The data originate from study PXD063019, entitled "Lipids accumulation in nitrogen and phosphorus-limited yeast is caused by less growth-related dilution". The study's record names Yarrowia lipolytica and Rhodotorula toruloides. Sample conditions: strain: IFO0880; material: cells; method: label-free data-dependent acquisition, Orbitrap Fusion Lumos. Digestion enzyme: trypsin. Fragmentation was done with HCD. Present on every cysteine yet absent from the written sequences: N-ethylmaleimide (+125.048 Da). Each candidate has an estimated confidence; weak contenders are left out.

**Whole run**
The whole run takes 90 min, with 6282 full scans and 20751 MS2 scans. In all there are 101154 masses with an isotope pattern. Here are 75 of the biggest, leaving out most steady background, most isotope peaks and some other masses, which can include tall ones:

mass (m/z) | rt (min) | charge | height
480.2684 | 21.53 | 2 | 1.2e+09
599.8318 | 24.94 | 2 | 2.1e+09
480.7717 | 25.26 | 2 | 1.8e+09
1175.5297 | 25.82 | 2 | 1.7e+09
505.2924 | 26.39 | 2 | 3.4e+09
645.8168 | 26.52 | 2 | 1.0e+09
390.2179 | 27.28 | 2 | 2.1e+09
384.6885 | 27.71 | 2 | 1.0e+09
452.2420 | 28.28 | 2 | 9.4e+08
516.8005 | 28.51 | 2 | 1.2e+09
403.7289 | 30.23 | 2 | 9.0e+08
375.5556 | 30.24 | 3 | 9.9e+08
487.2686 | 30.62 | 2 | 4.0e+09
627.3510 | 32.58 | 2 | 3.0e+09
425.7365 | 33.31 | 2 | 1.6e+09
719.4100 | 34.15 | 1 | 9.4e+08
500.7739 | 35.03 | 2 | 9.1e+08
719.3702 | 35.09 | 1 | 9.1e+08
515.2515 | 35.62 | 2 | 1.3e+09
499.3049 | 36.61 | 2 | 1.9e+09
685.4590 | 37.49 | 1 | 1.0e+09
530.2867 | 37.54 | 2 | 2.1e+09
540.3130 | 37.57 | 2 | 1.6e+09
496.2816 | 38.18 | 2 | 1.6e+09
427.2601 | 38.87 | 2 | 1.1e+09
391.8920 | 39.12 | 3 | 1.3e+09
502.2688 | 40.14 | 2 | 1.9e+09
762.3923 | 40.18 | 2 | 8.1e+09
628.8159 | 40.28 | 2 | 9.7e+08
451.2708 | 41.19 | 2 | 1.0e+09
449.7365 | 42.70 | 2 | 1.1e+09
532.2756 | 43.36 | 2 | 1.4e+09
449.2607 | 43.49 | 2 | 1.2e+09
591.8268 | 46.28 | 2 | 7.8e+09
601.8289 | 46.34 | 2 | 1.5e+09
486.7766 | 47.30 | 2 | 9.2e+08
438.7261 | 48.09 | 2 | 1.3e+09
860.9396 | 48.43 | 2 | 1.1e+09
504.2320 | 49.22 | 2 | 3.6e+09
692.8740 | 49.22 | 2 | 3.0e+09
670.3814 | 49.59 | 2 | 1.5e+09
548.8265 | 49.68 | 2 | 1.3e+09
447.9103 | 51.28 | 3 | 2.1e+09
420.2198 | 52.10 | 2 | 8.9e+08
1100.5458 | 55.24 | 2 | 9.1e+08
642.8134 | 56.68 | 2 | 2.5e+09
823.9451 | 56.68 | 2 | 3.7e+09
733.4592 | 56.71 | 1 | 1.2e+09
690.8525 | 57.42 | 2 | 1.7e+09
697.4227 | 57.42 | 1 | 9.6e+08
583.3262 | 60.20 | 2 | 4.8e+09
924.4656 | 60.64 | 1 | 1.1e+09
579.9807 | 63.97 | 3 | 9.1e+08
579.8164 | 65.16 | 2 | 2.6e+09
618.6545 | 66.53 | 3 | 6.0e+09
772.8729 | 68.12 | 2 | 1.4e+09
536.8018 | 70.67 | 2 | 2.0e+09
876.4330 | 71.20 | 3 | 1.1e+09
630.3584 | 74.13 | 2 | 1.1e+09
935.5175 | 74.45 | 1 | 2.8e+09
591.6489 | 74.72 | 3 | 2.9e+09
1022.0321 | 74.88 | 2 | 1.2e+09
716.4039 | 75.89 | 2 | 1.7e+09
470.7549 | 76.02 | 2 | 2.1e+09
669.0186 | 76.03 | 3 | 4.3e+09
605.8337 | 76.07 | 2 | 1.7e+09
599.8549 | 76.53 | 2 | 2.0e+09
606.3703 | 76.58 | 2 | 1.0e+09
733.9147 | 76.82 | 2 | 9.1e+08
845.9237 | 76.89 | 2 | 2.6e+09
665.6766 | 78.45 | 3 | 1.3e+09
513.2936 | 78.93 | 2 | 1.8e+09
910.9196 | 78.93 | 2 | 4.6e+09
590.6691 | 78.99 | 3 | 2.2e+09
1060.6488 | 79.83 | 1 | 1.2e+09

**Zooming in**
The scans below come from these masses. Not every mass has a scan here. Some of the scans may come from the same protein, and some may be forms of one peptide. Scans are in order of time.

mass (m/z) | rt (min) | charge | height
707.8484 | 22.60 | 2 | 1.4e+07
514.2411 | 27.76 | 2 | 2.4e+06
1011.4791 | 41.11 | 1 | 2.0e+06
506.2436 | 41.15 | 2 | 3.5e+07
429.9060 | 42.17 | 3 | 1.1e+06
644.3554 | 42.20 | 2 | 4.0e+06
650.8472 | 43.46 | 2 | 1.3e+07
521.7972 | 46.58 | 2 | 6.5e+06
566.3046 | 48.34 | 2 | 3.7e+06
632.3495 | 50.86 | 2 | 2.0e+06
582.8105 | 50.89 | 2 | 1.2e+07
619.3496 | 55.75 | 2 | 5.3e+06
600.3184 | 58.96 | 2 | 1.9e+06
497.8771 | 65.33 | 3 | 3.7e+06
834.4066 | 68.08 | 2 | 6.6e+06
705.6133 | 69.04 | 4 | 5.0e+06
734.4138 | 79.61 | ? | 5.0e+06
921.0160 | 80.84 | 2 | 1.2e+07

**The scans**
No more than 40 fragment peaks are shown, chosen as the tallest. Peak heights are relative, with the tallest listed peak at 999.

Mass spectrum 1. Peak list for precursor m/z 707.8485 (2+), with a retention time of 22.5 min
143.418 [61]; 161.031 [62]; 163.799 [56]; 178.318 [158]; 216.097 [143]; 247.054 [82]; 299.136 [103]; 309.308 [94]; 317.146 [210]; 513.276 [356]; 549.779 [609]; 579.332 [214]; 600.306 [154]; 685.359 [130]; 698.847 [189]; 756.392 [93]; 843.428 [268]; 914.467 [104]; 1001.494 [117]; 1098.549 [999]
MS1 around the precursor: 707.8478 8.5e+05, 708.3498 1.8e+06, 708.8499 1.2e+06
Candidate peptides:
1) SGATPSASAATPGPSR | 0.99
Protein: FGENESH: predicted gene_2.191 protein (FGENESH: predicted gene_2.191, A0A0K3CDA2)
Ion assignments:
143.418 [61] unknown; 161.031 [62] unknown; 163.799 [56] unknown; 178.318 [158] unknown; 216.097 [143] b(3); 247.054 [82] unknown; 299.136 [103] b(4)-H2O; 309.308 [94] unknown; 317.146 [210] b(4); 513.276 [356] y(5); 549.779 [609] y(12)²⁺; 579.332 [214] unknown; 600.306 [154] y(13)²⁺; 685.359 [130] y(7); 698.847 [189] precursor-H2O²⁺; 756.392 [93] y(8); 843.428 [268] y(9); 914.467 [104] y(10); 1001.494 [117] y(11); 1098.549 [999] y(12)

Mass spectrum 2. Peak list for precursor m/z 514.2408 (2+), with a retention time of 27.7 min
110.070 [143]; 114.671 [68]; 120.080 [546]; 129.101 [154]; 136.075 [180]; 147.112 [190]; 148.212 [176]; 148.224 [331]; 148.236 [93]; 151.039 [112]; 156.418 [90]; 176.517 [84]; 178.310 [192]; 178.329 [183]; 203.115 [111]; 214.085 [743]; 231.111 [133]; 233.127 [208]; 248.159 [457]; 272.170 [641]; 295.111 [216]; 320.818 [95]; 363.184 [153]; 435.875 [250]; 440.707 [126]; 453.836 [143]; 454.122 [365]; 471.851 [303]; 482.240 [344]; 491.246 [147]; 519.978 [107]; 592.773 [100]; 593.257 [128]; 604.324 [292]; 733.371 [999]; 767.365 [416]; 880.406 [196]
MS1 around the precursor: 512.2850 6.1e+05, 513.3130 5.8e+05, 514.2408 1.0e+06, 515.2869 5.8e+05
Candidate peptides:
1) FM(ox)ELQDTK | 0.99
Protein: Pheromone-processing carboxypeptidase KEX1 (Rt10032_c19g6174, A0A511KP58)
Ion assignments:
110.070 [143] unknown; 114.671 [68] unknown; 120.080 [546] imm(F); 129.101 [154] y(1)-H2O; 136.075 [180] unknown; 147.112 [190] y(1); 148.212 [176] unknown; 148.224 [331] unknown; 148.236 [93] unknown; 151.039 [112] unknown; 156.418 [90] unknown; 176.517 [84] unknown; 178.310 [192] unknown; 178.329 [183] unknown; 203.115 [111] unknown; 214.085 [743] unknown; 231.111 [133] b(2)-CH4SO; 233.127 [208] unknown; 248.159 [457] y(2); 272.170 [641] unknown; 295.111 [216] b(2); 320.818 [95] unknown; 363.184 [153] y(3); 435.875 [250] unknown; 440.707 [126] y(7)²⁺; 453.836 [143] unknown; 454.122 [365] unknown; 471.851 [303] unknown; 482.240 [344] precursor-CH4SO²⁺; 491.246 [147] y(4); 519.978 [107] unknown; 592.773 [100] unknown; 593.257 [128] unknown; 604.324 [292] y(5); 733.371 [999] y(6); 767.365 [416] unknown; 880.406 [196] y(7)

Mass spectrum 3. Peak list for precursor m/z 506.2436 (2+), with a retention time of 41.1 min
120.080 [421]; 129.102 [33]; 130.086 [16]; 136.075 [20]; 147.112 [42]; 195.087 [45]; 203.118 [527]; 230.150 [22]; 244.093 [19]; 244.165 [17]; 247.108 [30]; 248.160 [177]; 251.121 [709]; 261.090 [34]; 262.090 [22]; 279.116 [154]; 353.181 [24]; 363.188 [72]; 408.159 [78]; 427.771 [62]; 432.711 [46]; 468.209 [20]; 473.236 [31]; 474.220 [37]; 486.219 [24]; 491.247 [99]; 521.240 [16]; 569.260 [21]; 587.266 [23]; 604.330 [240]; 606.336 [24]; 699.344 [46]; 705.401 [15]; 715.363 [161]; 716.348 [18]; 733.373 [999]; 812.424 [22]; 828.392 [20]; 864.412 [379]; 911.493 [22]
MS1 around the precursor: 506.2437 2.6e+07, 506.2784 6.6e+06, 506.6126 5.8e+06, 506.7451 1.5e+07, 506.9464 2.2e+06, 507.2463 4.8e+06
Compared with scan 2, the neutral mass is about 15.99 Da lighter. Shared peaks include scan 2's y(1), y(2), y(3), y(4), y(5) and y(6). Shifted by that mass, divided by the ion's charge: scan 2's b(2) to 279.12, y(7) to 864.41, y(7)²⁺ to 432.71.
Candidate peptides:
1) FMELQDTK | 0.99
Protein: Pheromone-processing carboxypeptidase KEX1 (Rt10032_c19g6174, A0A511KP58)
Ion assignments:
120.080 [421] imm(F); 129.102 [33] y(1)-H2O; 130.086 [16] y(1)-NH3; 136.075 [20] unknown; 147.112 [42] y(1); 195.087 [45] unknown; 203.118 [527] unknown; 230.150 [22] y(2)-H2O; 244.093 [19] internal QD; 244.165 [17] unknown; 247.108 [30] unknown; 248.160 [177] y(2); 251.121 [709] a(2); 261.090 [34] internal ME; 262.090 [22] unknown; 279.116 [154] b(2); 353.181 [24] unknown; 363.188 [72] y(3); 408.159 [78] b(3); 427.771 [62] unknown; 432.711 [46] y(7)²⁺; 468.209 [20] unknown; 473.236 [31] y(4)-H2O; 474.220 [37] y(4)-NH3; 486.219 [24] internal ELQD; 491.247 [99] y(4); 521.240 [16] b(4); 569.260 [21] unknown; 587.266 [23] unknown; 604.330 [240] y(5); 606.336 [24] unknown; 699.344 [46] unknown; 705.401 [15] unknown; 715.363 [161] y(6)-H2O; 716.348 [18] y(6)-NH3; 733.373 [999] y(6); 812.424 [22] unknown; 828.392 [20] unknown; 864.412 [379] y(7); 911.493 [22] unknown
Likely co-fragmented peptide: GHVNVVVIGHVDSGK (3+, m/z 506.28): b(2) 195.09, b(6) 606.34, y(7) 699.34, b(7) 705.40, y(8) 812.42, y(9) 911.49

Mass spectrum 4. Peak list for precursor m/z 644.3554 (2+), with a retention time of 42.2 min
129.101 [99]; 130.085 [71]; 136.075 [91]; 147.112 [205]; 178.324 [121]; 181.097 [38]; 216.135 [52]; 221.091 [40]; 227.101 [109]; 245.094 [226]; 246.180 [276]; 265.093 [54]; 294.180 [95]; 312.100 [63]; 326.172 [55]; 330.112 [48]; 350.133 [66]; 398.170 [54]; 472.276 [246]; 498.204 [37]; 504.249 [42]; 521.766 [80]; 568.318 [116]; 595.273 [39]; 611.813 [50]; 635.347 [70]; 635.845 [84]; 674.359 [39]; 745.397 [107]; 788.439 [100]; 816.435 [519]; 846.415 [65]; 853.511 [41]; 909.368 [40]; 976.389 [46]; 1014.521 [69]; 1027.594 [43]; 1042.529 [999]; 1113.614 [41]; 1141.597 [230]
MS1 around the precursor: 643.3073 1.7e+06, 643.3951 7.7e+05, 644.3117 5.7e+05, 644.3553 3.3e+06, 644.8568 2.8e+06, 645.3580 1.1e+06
Candidate peptides:
1) RFAELGAAPEVK | 0.99
Protein: FGENESH: predicted gene_2.191 protein (FGENESH: predicted gene_2.191, A0A0K3CDA2)
Ion assignments:
129.101 [99] y(1)-H2O; 130.085 [71] y(1)-NH3; 136.075 [91] unknown; 147.112 [205] y(1); 178.324 [121] unknown; 181.097 [38] unknown; 216.135 [52] unknown; 221.091 [40] unknown; 227.101 [109] internal PE; 245.094 [226] unknown; 246.180 [276] y(2); 265.093 [54] unknown; 294.180 [95] unknown; 312.100 [63] unknown; 326.172 [55] internal PEV; 330.112 [48] unknown; 350.133 [66] unknown; 398.170 [54] unknown; 472.276 [246] y(4); 498.204 [37] unknown; 504.249 [42] b(4); 521.766 [80] b(10)²⁺; 568.318 [116] unknown; 595.273 [39] unknown; 611.813 [50] unknown; 635.347 [70] precursor-H2O²⁺; 635.845 [84] precursor-NH3²⁺; 674.359 [39] b(6); 745.397 [107] b(7); 788.439 [100] a(8); 816.435 [519] b(8); 846.415 [65] unknown; 853.511 [41] unknown; 909.368 [40] unknown; 976.389 [46] unknown; 1014.521 [69] unknown; 1027.594 [43] unknown; 1042.529 [999] b(10); 1113.614 [41] unknown; 1141.597 [230] b(11)

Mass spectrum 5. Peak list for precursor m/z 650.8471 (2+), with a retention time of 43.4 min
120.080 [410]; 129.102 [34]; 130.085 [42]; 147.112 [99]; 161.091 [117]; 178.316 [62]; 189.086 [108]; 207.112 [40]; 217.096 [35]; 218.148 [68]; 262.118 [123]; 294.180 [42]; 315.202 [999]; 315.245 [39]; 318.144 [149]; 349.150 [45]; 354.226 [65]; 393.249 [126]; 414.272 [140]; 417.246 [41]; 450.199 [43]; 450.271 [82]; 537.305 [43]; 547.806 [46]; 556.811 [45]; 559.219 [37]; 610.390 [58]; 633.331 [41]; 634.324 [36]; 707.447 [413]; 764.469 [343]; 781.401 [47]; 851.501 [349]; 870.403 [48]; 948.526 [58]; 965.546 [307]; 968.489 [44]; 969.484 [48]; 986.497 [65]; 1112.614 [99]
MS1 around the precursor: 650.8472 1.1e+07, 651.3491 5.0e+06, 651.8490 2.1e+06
Candidate peptides:
1) TSFNSGPPVVPAK | 0.99
Protein: FGENESH: predicted gene_2.191 protein (FGENESH: predicted gene_2.191, A0A0K3CDA2)
Ion assignments:
120.080 [410] imm(F); 129.102 [34] y(1)-H2O; 130.085 [42] y(1)-NH3; 147.112 [99] y(1); 161.091 [117] a(2); 178.316 [62] unknown; 189.086 [108] b(2); 207.112 [40] unknown; 217.096 [35] unknown; 218.148 [68] y(2); 262.118 [123] internal FN; 294.180 [42] internal PPV; 315.202 [999] y(3); 315.245 [39] unknown; 318.144 [149] b(3)-H2O; 349.150 [45] internal SFN; 354.226 [65] y(7)²⁺; 393.249 [126] internal PPVV; 414.272 [140] y(4); 417.246 [41] y(9)-H2O²⁺; 450.199 [43] b(4); 450.271 [82] unknown; 537.305 [43] unknown; 547.806 [46] y(11)-H2O²⁺; 556.811 [45] y(11)²⁺; 559.219 [37] unknown; 610.390 [58] y(6); 633.331 [41] unknown; 634.324 [36] unknown; 707.447 [413] y(7); 764.469 [343] y(8); 781.401 [47] unknown; 851.501 [349] y(9); 870.403 [48] b(9)-NH3; 948.526 [58] y(10)-NH3; 965.546 [307] y(10); 968.489 [44] b(10)-H2O; 969.484 [48] unknown; 986.497 [65] b(10); 1112.614 [99] y(11)

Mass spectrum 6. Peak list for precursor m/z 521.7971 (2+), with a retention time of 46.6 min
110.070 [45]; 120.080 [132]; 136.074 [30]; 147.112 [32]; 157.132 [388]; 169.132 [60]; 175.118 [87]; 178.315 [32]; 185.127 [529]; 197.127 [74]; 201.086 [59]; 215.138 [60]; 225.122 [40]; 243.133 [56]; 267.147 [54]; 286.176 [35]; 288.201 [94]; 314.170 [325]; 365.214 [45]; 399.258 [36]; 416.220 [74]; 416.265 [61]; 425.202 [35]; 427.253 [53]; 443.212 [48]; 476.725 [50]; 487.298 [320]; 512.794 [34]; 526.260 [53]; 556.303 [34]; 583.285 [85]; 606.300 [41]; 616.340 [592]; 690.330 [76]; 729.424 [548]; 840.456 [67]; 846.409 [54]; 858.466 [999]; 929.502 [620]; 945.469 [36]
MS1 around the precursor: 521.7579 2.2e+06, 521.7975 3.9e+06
Candidate peptides:
1) IAELEAQLR | 0.99
Protein: Autophagy-related protein 11 (FGENESH: predicted gene_3.268, A0A0K3CFH6)
Ion assignments:
110.070 [45] unknown; 120.080 [132] unknown; 136.074 [30] unknown; 147.112 [32] unknown; 157.132 [388] a(2); 169.132 [60] unknown; 175.118 [87] y(1); 178.315 [32] unknown; 185.127 [529] b(2); 197.127 [74] unknown; 201.086 [59] internal AE; 215.138 [60] internal EL-CO; 225.122 [40] internal EL-H2O; 243.133 [56] internal EL; 267.147 [54] unknown; 286.176 [35] a(3); 288.201 [94] y(2); 314.170 [325] b(3); 365.214 [45] y(6)²⁺; 399.258 [36] a(4); 416.220 [74] unknown; 416.265 [61] y(3); 425.202 [35] unknown; 427.253 [53] b(4); 443.212 [48] internal AELE; 476.725 [50] unknown; 487.298 [320] y(4); 512.794 [34] precursor-H2O²⁺; 526.260 [53] unknown; 556.303 [34] unknown; 583.285 [85] unknown; 606.300 [41] unknown; 616.340 [592] y(5); 690.330 [76] unknown; 729.424 [548] y(6); 840.456 [67] y(7)-H2O; 846.409 [54] unknown; 858.466 [999] y(7); 929.502 [620] y(8); 945.469 [36] unknown

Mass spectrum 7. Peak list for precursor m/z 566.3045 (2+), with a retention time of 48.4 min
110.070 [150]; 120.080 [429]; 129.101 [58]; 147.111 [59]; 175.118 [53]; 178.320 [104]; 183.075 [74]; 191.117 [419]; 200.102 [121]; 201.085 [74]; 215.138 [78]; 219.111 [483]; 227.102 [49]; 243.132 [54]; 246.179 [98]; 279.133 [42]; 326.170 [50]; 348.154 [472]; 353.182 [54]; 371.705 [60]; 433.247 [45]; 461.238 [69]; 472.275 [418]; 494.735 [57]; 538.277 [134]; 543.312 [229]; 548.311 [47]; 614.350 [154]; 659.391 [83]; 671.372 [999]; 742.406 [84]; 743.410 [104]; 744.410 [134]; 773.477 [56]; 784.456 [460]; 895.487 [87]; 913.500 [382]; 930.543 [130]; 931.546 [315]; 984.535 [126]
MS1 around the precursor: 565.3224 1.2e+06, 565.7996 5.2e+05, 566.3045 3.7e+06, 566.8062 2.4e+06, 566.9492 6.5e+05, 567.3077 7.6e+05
Against scan 4, the neutral mass is about 156.10 Da lighter. Recurring here: that scan's y(1), y(2) and y(4). Moved by the same mass: scan 4's b(4) to 348.15 (b(3) here).
Candidate peptides:
1) FAELGAAPEVK | 0.99
Protein: FGENESH: predicted gene_2.191 protein (FGENESH: predicted gene_2.191, A0A0K3CDA2)
Ion assignments:
110.070 [150] unknown; 120.080 [429] imm(F); 129.101 [58] y(1)-H2O; 147.111 [59] y(1); 175.118 [53] unknown; 178.320 [104] unknown; 183.075 [74] internal AE-H2O; 191.117 [419] a(2); 200.102 [121] internal GAA; 201.085 [74] internal AE; 215.138 [78] internal EL-CO; 219.111 [483] b(2); 227.102 [49] internal PE; 243.132 [54] internal EL; 246.179 [98] y(2); 279.133 [42] unknown; 326.170 [50] internal PEV; 348.154 [472] b(3); 353.182 [54] unknown; 371.705 [60] unknown; 433.247 [45] a(4); 461.238 [69] b(4); 472.275 [418] y(4); 494.735 [57] unknown; 538.277 [134] unknown; 543.312 [229] y(5); 548.311 [47] unknown; 614.350 [154] y(6); 659.391 [83] unknown; 671.372 [999] y(7); 742.406 [84] unknown; 743.410 [104] unknown; 744.410 [134] unknown; 773.477 [56] unknown; 784.456 [460] y(8); 895.487 [87] y(9)-H2O; 913.500 [382] y(9); 930.543 [130] unknown; 931.546 [315] unknown; 984.535 [126] y(10)

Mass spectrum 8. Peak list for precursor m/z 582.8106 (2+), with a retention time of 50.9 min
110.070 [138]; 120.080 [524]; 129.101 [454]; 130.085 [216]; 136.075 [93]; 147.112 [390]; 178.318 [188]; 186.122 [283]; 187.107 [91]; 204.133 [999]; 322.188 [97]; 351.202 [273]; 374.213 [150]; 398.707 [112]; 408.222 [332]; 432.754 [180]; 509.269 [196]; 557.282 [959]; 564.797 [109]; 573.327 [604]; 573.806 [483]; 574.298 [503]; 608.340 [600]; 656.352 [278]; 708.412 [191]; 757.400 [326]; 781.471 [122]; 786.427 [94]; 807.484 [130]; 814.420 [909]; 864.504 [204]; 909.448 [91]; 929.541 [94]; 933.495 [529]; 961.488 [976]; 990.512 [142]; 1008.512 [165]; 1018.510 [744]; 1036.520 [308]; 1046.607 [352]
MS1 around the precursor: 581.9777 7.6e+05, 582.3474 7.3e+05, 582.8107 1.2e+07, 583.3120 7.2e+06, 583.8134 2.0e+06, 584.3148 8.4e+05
Candidate peptides:
1) RVWDVTGFGK | 0.99
Protein: tRNA (uracil-O(2)-)-methyltransferase (FGENESH: predicted gene_5.300, A0A0K3CAW9)
Ion assignments:
110.070 [138] unknown; 120.080 [524] imm(F); 129.101 [454] y(1)-H2O; 130.085 [216] y(1)-NH3; 136.075 [93] unknown; 147.112 [390] y(1); 178.318 [188] unknown; 186.122 [283] y(2)-H2O; 187.107 [91] y(2)-NH3; 204.133 [999] y(2); 322.188 [97] unknown; 351.202 [273] y(3); 374.213 [150] unknown; 398.707 [112] b(7)-H2O²⁺; 408.222 [332] y(4); 432.754 [180] unknown; 509.269 [196] y(5); 557.282 [959] b(4); 564.797 [109] unknown; 573.327 [604] unknown; 573.806 [483] precursor-H2O²⁺; 574.298 [503] precursor-NH3²⁺; 608.340 [600] y(6); 656.352 [278] b(5); 708.412 [191] unknown; 757.400 [326] b(6); 781.471 [122] unknown; 786.427 [94] a(7); 807.484 [130] unknown; 814.420 [909] b(7); 864.504 [204] unknown; 909.448 [91] y(8); 929.541 [94] unknown; 933.495 [529] a(8); 961.488 [976] b(8); 990.512 [142] y(9)-H2O; 1008.512 [165] y(9); 1018.510 [744] b(9); 1036.520 [308] unknown; 1046.607 [352] unknown

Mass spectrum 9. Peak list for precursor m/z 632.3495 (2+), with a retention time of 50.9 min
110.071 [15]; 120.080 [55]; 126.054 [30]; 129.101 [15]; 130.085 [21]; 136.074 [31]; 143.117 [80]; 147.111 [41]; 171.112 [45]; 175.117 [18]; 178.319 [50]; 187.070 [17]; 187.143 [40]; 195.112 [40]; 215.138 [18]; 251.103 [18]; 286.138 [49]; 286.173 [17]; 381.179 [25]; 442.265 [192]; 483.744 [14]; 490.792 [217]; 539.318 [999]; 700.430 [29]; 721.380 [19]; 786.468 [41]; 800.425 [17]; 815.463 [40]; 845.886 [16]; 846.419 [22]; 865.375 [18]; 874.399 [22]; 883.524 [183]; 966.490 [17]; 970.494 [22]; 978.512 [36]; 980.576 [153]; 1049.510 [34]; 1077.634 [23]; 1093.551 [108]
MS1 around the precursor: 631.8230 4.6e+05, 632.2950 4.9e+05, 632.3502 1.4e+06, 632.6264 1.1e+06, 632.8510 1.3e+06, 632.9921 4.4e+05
Candidate peptides:
1) ADPPPPLSAASIK | 0.99
Protein: BY PROTMAP: gi|472581845|gb|EMS19560.1| WD repeat protein 44 [Rhodosporidium toruloides NP11] gi|647402584|emb|CDR48817.1| RHTO0S20e02036g1_1 [Rhodosporidium toruloides] (FGENESH: predicted gene_15.86, A0A0K3CMQ7)
Ion assignments:
110.071 [15] unknown; 120.080 [55] unknown; 126.054 [30] unknown; 129.101 [15] y(1)-H2O; 130.085 [21] y(1)-NH3; 136.074 [31] unknown; 143.117 [80] unknown; 147.111 [41] y(1); 171.112 [45] unknown; 175.117 [18] unknown; 178.319 [50] unknown; 187.070 [17] b(2); 187.143 [40] unknown; 195.112 [40] internal PP; 215.138 [18] unknown; 251.103 [18] unknown; 286.138 [49] unknown; 286.173 [17] unknown; 381.179 [25] b(4); 442.265 [192] y(9)²⁺; 483.744 [14] unknown; 490.792 [217] y(10)²⁺; 539.318 [999] y(11)²⁺; 700.430 [29] unknown; 721.380 [19] unknown; 786.468 [41] y(8); 800.425 [17] unknown; 815.463 [40] unknown; 845.886 [16] unknown; 846.419 [22] b(9); 865.375 [18] unknown; 874.399 [22] unknown; 883.524 [183] y(9); 966.490 [17] unknown; 970.494 [22] unknown; 978.512 [36] unknown; 980.576 [153] y(10); 1049.510 [34] unknown; 1077.634 [23] y(11); 1093.551 [108] unknown
Likely co-fragmented peptide: AVDYDLQAQLK (2+, m/z 632.33): b(2) 171.11, b(3) 286.14, y(6) 700.43, y(7) 815.46, y(9) 1093.55

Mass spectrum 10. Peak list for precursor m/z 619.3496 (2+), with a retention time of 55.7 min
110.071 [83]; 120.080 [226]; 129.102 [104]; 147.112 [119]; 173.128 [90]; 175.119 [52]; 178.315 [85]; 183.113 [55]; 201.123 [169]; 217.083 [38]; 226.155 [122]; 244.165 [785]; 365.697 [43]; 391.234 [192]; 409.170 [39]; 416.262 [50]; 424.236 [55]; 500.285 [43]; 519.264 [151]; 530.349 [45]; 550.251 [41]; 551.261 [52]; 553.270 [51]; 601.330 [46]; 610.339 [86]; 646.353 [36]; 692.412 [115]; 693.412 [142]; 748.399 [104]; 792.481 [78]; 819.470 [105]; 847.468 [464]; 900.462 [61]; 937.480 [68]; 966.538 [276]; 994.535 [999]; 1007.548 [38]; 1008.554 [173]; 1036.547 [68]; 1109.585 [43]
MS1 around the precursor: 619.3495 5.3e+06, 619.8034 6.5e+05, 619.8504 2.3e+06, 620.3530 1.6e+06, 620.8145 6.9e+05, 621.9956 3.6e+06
Candidate peptides:
1) RTIETFVFPK | 0.99
Protein: FGENESH: predicted gene_2.191 protein (FGENESH: predicted gene_2.191, A0A0K3CDA2)
Ion assignments:
110.071 [83] unknown; 120.080 [226] imm(F); 129.102 [104] y(1)-H2O; 147.112 [119] y(1); 173.128 [90] unknown; 175.119 [52] unknown; 178.315 [85] unknown; 183.113 [55] unknown; 201.123 [169] unknown; 217.083 [38] unknown; 226.155 [122] y(2)-H2O; 244.165 [785] y(2); 365.697 [43] b(6)-H2O²⁺; 391.234 [192] y(3); 409.170 [39] unknown; 416.262 [50] unknown; 424.236 [55] b(7)²⁺; 500.285 [43] b(4); 519.264 [151] unknown; 530.349 [45] unknown; 550.251 [41] unknown; 551.261 [52] unknown; 553.270 [51] unknown; 601.330 [46] b(5); 610.339 [86] precursor-H2O²⁺; 646.353 [36] unknown; 692.412 [115] unknown; 693.412 [142] unknown; 748.399 [104] b(6); 792.481 [78] unknown; 819.470 [105] a(7); 847.468 [464] b(7); 900.462 [61] unknown; 937.480 [68] unknown; 966.538 [276] a(8); 994.535 [999] b(8); 1007.548 [38] unknown; 1008.554 [173] unknown; 1036.547 [68] unknown; 1109.585 [43] unknown

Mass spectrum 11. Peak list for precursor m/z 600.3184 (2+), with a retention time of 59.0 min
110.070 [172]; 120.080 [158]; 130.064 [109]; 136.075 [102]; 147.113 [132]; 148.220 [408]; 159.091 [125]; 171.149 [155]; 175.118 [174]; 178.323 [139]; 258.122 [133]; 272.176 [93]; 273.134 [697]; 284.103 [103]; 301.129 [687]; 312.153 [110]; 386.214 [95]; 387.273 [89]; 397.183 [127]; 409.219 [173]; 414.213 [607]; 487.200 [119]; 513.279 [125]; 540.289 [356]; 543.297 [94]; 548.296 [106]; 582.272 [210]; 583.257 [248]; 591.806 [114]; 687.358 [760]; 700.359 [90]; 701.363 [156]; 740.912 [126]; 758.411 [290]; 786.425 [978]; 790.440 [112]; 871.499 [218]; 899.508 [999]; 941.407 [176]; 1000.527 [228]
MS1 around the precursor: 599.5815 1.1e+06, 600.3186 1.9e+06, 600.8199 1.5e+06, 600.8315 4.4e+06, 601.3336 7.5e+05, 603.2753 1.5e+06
Candidate peptides:
1) NWLVFGAGAHK | 0.99
Protein: sterol 22-desaturase (AAT19DRAFT_11716, A0A2S9ZWG3)
Ion assignments:
110.070 [172] imm(H); 120.080 [158] imm(F); 130.064 [109] unknown; 136.075 [102] unknown; 147.113 [132] y(1); 148.220 [408] unknown; 159.091 [125] imm(W); 171.149 [155] unknown; 175.118 [174] unknown; 178.323 [139] unknown; 258.122 [133] unknown; 272.176 [93] unknown; 273.134 [697] a(2); 284.103 [103] b(2)-NH3; 301.129 [687] b(2); 312.153 [110] unknown; 386.214 [95] a(3); 387.273 [89] unknown; 397.183 [127] b(3)-NH3; 409.219 [173] unknown; 414.213 [607] b(3); 487.200 [119] unknown; 513.279 [125] b(4); 540.289 [356] y(6); 543.297 [94] y(10)²⁺; 548.296 [106] unknown; 582.272 [210] unknown; 583.257 [248] unknown; 591.806 [114] precursor-NH3²⁺; 687.358 [760] y(7); 700.359 [90] unknown; 701.363 [156] unknown; 740.912 [126] unknown; 758.411 [290] unknown; 786.425 [978] y(8); 790.440 [112] unknown; 871.499 [218] unknown; 899.508 [999] y(9); 941.407 [176] unknown; 1000.527 [228] unknown

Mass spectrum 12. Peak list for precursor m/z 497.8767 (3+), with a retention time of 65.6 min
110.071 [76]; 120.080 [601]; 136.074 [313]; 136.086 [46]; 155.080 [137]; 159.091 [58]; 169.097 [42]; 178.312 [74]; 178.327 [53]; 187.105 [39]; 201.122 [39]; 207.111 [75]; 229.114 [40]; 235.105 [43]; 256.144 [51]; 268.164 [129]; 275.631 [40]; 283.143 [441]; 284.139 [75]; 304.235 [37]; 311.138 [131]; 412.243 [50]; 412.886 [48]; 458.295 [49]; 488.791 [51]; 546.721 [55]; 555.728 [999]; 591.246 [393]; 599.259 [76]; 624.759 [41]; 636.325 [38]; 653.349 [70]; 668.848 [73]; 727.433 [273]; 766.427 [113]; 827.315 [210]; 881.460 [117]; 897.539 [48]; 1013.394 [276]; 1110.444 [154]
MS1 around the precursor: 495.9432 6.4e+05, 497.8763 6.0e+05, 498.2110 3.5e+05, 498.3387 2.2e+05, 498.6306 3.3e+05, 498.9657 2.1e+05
Candidate peptides:
1) FYAPWCSHCK | 0.99
Protein: BY PROTMAP: gi|342321065|gb|EGU13003.1| Proteophosphoglycan ppg4 [Rhodotorula glutinis ATCC 204091] (FGENESH: predicted gene_5.587, A0A0K3CJ11)
Ion assignments:
110.071 [76] imm(H); 120.080 [601] imm(F); 136.074 [313] imm(Y); 136.086 [46] unknown; 155.080 [137] unknown; 159.091 [58] imm(W); 169.097 [42] internal AP; 178.312 [74] unknown; 178.327 [53] unknown; 187.105 [39] unknown; 201.122 [39] unknown; 207.111 [75] unknown; 229.114 [40] unknown; 235.105 [43] unknown; 256.144 [51] internal PW-CO; 268.164 [129] unknown; 275.631 [40] unknown; 283.143 [441] a(2); 284.139 [75] internal PW; 304.235 [37] unknown; 311.138 [131] b(2); 412.243 [50] unknown; 412.886 [48] unknown; 458.295 [49] unknown; 488.791 [51] unknown; 546.721 [55] y(7)-H2O²⁺; 555.728 [999] y(7)²⁺; 591.246 [393] y(8)²⁺; 599.259 [76] y(4); 624.759 [41] unknown; 636.325 [38] unknown; 653.349 [70] unknown; 668.848 [73] unknown; 727.433 [273] unknown; 766.427 [113] unknown; 827.315 [210] y(5); 881.460 [117] unknown; 897.539 [48] unknown; 1013.394 [276] y(6); 1110.444 [154] y(7)

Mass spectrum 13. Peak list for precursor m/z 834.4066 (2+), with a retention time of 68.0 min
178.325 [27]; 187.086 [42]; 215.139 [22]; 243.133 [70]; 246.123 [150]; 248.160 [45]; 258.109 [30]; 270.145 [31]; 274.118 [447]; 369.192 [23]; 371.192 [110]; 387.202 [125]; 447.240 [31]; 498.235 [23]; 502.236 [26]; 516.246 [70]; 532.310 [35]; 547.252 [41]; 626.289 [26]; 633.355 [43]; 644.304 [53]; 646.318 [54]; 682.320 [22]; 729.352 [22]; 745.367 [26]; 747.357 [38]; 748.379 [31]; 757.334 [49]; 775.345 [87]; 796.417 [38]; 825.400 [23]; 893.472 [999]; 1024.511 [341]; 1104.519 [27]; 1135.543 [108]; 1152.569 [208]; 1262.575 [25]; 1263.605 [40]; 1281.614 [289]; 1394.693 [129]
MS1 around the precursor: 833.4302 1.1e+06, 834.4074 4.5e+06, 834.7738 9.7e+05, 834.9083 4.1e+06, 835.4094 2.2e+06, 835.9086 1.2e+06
Candidate peptides:
1) SWLEQMPYTNAVTK | 0.99
Protein: sterol 22-desaturase (AAT19DRAFT_11716, A0A2S9ZWG3)
Ion assignments:
178.325 [27] unknown; 187.086 [42] unknown; 215.139 [22] internal LE-CO; 243.133 [70] internal LE; 246.123 [150] a(2); 248.160 [45] y(2); 258.109 [30] internal EQ; 270.145 [31] unknown; 274.118 [447] b(2); 369.192 [23] b(3)-H2O; 371.192 [110] internal LEQ; 387.202 [125] b(3); 447.240 [31] y(8)²⁺; 498.235 [23] b(4)-H2O; 502.236 [26] internal LEQM; 516.246 [70] b(4); 532.310 [35] y(5); 547.252 [41] internal PYTNA; 626.289 [26] b(5)-H2O; 633.355 [43] y(6); 644.304 [53] b(5); 646.318 [54] internal PYTNAV; 682.320 [22] unknown; 729.352 [22] unknown; 745.367 [26] unknown; 747.357 [38] unknown; 748.379 [31] unknown; 757.334 [49] b(6)-H2O; 775.345 [87] b(6); 796.417 [38] y(7); 825.400 [23] precursor-H2O²⁺; 893.472 [999] y(8); 1024.511 [341] y(9); 1104.519 [27] unknown; 1135.543 [108] y(10)-NH3; 1152.569 [208] y(10); 1262.575 [25] unknown; 1263.605 [40] y(11)-H2O; 1281.614 [289] y(11); 1394.693 [129] y(12)

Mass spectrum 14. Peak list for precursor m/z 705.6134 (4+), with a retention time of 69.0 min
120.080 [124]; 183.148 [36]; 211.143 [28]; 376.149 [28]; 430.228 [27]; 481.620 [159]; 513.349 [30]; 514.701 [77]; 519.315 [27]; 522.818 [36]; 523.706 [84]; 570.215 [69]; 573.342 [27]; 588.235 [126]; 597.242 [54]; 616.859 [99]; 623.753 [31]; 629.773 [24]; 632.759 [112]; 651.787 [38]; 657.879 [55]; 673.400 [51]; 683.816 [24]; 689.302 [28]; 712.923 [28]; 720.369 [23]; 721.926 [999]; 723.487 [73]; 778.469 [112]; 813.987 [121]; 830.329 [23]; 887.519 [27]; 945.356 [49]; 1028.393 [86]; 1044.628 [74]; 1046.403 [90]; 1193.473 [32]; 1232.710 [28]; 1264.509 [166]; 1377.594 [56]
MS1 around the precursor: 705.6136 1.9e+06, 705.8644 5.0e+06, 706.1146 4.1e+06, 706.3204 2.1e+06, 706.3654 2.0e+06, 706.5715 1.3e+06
Candidate peptides:
1) DHSTEPYDTFALPLSTPSHPLPIRK | 0.99
Protein: BY PROTMAP: gi|342321065|gb|EGU13003.1| Proteophosphoglycan ppg4 [Rhodotorula glutinis ATCC 204091] (FGENESH: predicted gene_5.587, A0A0K3CJ11)
Ion assignments:
120.080 [124] imm(F); 183.148 [36] internal LP-CO; 211.143 [28] internal LP; 376.149 [28] internal PYD; 430.228 [27] unknown; 481.620 [159] y(13)³⁺; 513.349 [30] y(4); 514.701 [77] b(9)-H2O²⁺; 519.315 [27] y(14)³⁺; 522.818 [36] y(9)²⁺; 523.706 [84] b(9)²⁺; 570.215 [69] b(5); 573.342 [27] y(10)²⁺; 588.235 [126] b(10)-H2O²⁺; 597.242 [54] b(10)²⁺; 616.859 [99] y(11)²⁺; 623.753 [31] b(11)-H2O²⁺; 629.773 [24] unknown; 632.759 [112] b(11)²⁺; 651.787 [38] unknown; 657.879 [55] unknown; 673.400 [51] y(12)²⁺; 683.816 [24] unknown; 689.302 [28] b(12)²⁺; 712.923 [28] y(13)-H2O²⁺; 720.369 [23] unknown; 721.926 [999] y(13)²⁺; 723.487 [73] y(6); 778.469 [112] y(14)²⁺; 813.987 [121] y(15)²⁺; 830.329 [23] b(7); 887.519 [27] y(16)²⁺; 945.356 [49] b(8); 1028.393 [86] b(9)-H2O; 1044.628 [74] y(9); 1046.403 [90] b(9); 1193.473 [32] b(10); 1232.710 [28] y(11); 1264.509 [166] b(11); 1377.594 [56] b(12)

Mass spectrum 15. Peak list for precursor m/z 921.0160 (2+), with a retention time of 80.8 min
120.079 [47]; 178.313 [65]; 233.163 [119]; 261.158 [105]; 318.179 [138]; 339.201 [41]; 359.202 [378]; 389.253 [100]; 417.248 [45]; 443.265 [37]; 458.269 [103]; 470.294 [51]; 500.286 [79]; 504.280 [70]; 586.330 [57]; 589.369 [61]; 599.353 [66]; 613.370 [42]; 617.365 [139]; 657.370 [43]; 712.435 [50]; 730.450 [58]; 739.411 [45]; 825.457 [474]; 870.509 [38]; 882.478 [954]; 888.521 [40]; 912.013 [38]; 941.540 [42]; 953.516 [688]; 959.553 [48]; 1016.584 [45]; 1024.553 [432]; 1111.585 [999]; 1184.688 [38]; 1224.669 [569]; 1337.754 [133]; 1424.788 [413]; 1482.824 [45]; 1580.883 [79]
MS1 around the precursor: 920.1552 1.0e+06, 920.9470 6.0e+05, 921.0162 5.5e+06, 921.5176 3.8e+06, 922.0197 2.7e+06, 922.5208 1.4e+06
Candidate peptides:
1) FIGVSLLSAAGPAAQVPSR | 0.99
Protein: Pheromone-processing carboxypeptidase KEX1 (Rt10032_c19g6174, A0A511KP58)
Ion assignments:
120.079 [47] imm(F); 178.313 [65] unknown; 233.163 [119] a(2); 261.158 [105] b(2); 318.179 [138] b(3); 339.201 [41] unknown; 359.202 [378] y(3); 389.253 [100] a(4); 417.248 [45] b(4); 443.265 [37] unknown; 458.269 [103] y(4); 470.294 [51] unknown; 500.286 [79] unknown; 504.280 [70] b(5); 586.330 [57] y(5); 589.369 [61] a(6); 599.353 [66] b(6)-H2O; 613.370 [42] unknown; 617.365 [139] b(6); 657.370 [43] y(6); 712.435 [50] b(7)-H2O; 730.450 [58] b(7); 739.411 [45] unknown; 825.457 [474] y(8); 870.509 [38] b(9)-H2O; 882.478 [954] y(9); 888.521 [40] b(9); 912.013 [38] precursor-H2O²⁺; 941.540 [42] b(10)-H2O; 953.516 [688] y(10); 959.553 [48] b(10); 1016.584 [45] b(11); 1024.553 [432] y(11); 1111.585 [999] y(12); 1184.688 [38] unknown; 1224.669 [569] y(13); 1337.754 [133] y(14); 1424.788 [413] y(15); 1482.824 [45] b(16); 1580.883 [79] y(17)

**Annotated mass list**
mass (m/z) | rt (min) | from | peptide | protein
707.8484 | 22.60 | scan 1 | SGATPSASAATPGPSR | FGENESH: predicted gene_2.191 protein (A0A0K3CDA2)
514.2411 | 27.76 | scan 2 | FM(ox)ELQDTK | Pheromone-processing carboxypeptidase KEX1 (A0A511KP58)
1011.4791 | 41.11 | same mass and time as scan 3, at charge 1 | FMELQDTK | Pheromone-processing carboxypeptidase KEX1 (A0A511KP58)
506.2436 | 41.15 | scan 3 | FMELQDTK | Pheromone-processing carboxypeptidase KEX1 (A0A511KP58)
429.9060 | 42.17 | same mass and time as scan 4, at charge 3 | RFAELGAAPEVK | FGENESH: predicted gene_2.191 protein (A0A0K3CDA2)
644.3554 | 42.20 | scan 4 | RFAELGAAPEVK | FGENESH: predicted gene_2.191 protein (A0A0K3CDA2)
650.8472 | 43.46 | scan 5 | TSFNSGPPVVPAK | FGENESH: predicted gene_2.191 protein (A0A0K3CDA2)
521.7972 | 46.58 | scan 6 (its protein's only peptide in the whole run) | IAELEAQLR | Autophagy-related protein 11 (A0A0K3CFH6) (rests on one peptide)
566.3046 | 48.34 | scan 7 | FAELGAAPEVK | FGENESH: predicted gene_2.191 protein (A0A0K3CDA2)
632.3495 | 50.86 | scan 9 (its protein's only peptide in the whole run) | ADPPPPLSAASIK | BY PROTMAP: gi|472581845|gb|EMS19560.1| WD repeat protein 44 [Rhodosporidium toruloides NP11] gi|647402584|emb|CDR48817.1| RHTO0S20e02036g1_1 [Rhodosporidium toruloides] (A0A0K3CMQ7) (rests on one peptide)
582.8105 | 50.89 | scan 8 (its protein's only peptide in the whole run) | RVWDVTGFGK | tRNA (uracil-O(2)-)-methyltransferase (A0A0K3CAW9) (rests on one peptide)
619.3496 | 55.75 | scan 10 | RTIETFVFPK | FGENESH: predicted gene_2.191 protein (A0A0K3CDA2)
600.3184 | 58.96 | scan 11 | NWLVFGAGAHK | sterol 22-desaturase (A0A2S9ZWG3)
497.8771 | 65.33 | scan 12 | FYAPWCSHCK | BY PROTMAP: gi|342321065|gb|EGU13003.1| Proteophosphoglycan ppg4 [Rhodotorula glutinis ATCC 204091] (A0A0K3CJ11)
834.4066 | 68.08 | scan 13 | SWLEQMPYTNAVTK | sterol 22-desaturase (A0A2S9ZWG3)
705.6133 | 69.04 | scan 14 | DHSTEPYDTFALPLSTPSHPLPIRK | BY PROTMAP: gi|342321065|gb|EGU13003.1| Proteophosphoglycan ppg4 [Rhodotorula glutinis ATCC 204091] (A0A0K3CJ11)
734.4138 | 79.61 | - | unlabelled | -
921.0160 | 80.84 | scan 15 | FIGVSLLSAAGPAAQVPSR | Pheromone-processing carboxypeptidase KEX1 (A0A511KP58)

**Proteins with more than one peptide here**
- Scans 1, 4, 5, 7 and 10: 5 peptides of FGENESH: predicted gene_2.191 protein (FGENESH: predicted gene_2.191, A0A0K3CDA2). These scans cover residues 340-352, 455-464, 727-742 and 918-929 of its 1182 residues.
- Scans 2, 3 and 15: 2 peptides of Pheromone-processing carboxypeptidase KEX1 (Rt10032_c19g6174, A0A511KP58). These scans cover residues 485-503 and 1384-1391 of its 1597 residues.
- Scans 11 and 13: 2 peptides of sterol 22-desaturase (AAT19DRAFT_11716, A0A2S9ZWG3). These scans cover residues 359-372 and 445-455 of its 514 residues.
- Scans 12 and 14: 2 peptides of BY PROTMAP: gi|342321065|gb|EGU13003.1| Proteophosphoglycan ppg4 [Rhodotorula glutinis ATCC 204091] (FGENESH: predicted gene_5.587, A0A0K3CJ11). These scans cover residues 327-336 and 489-513 of its 2510 residues.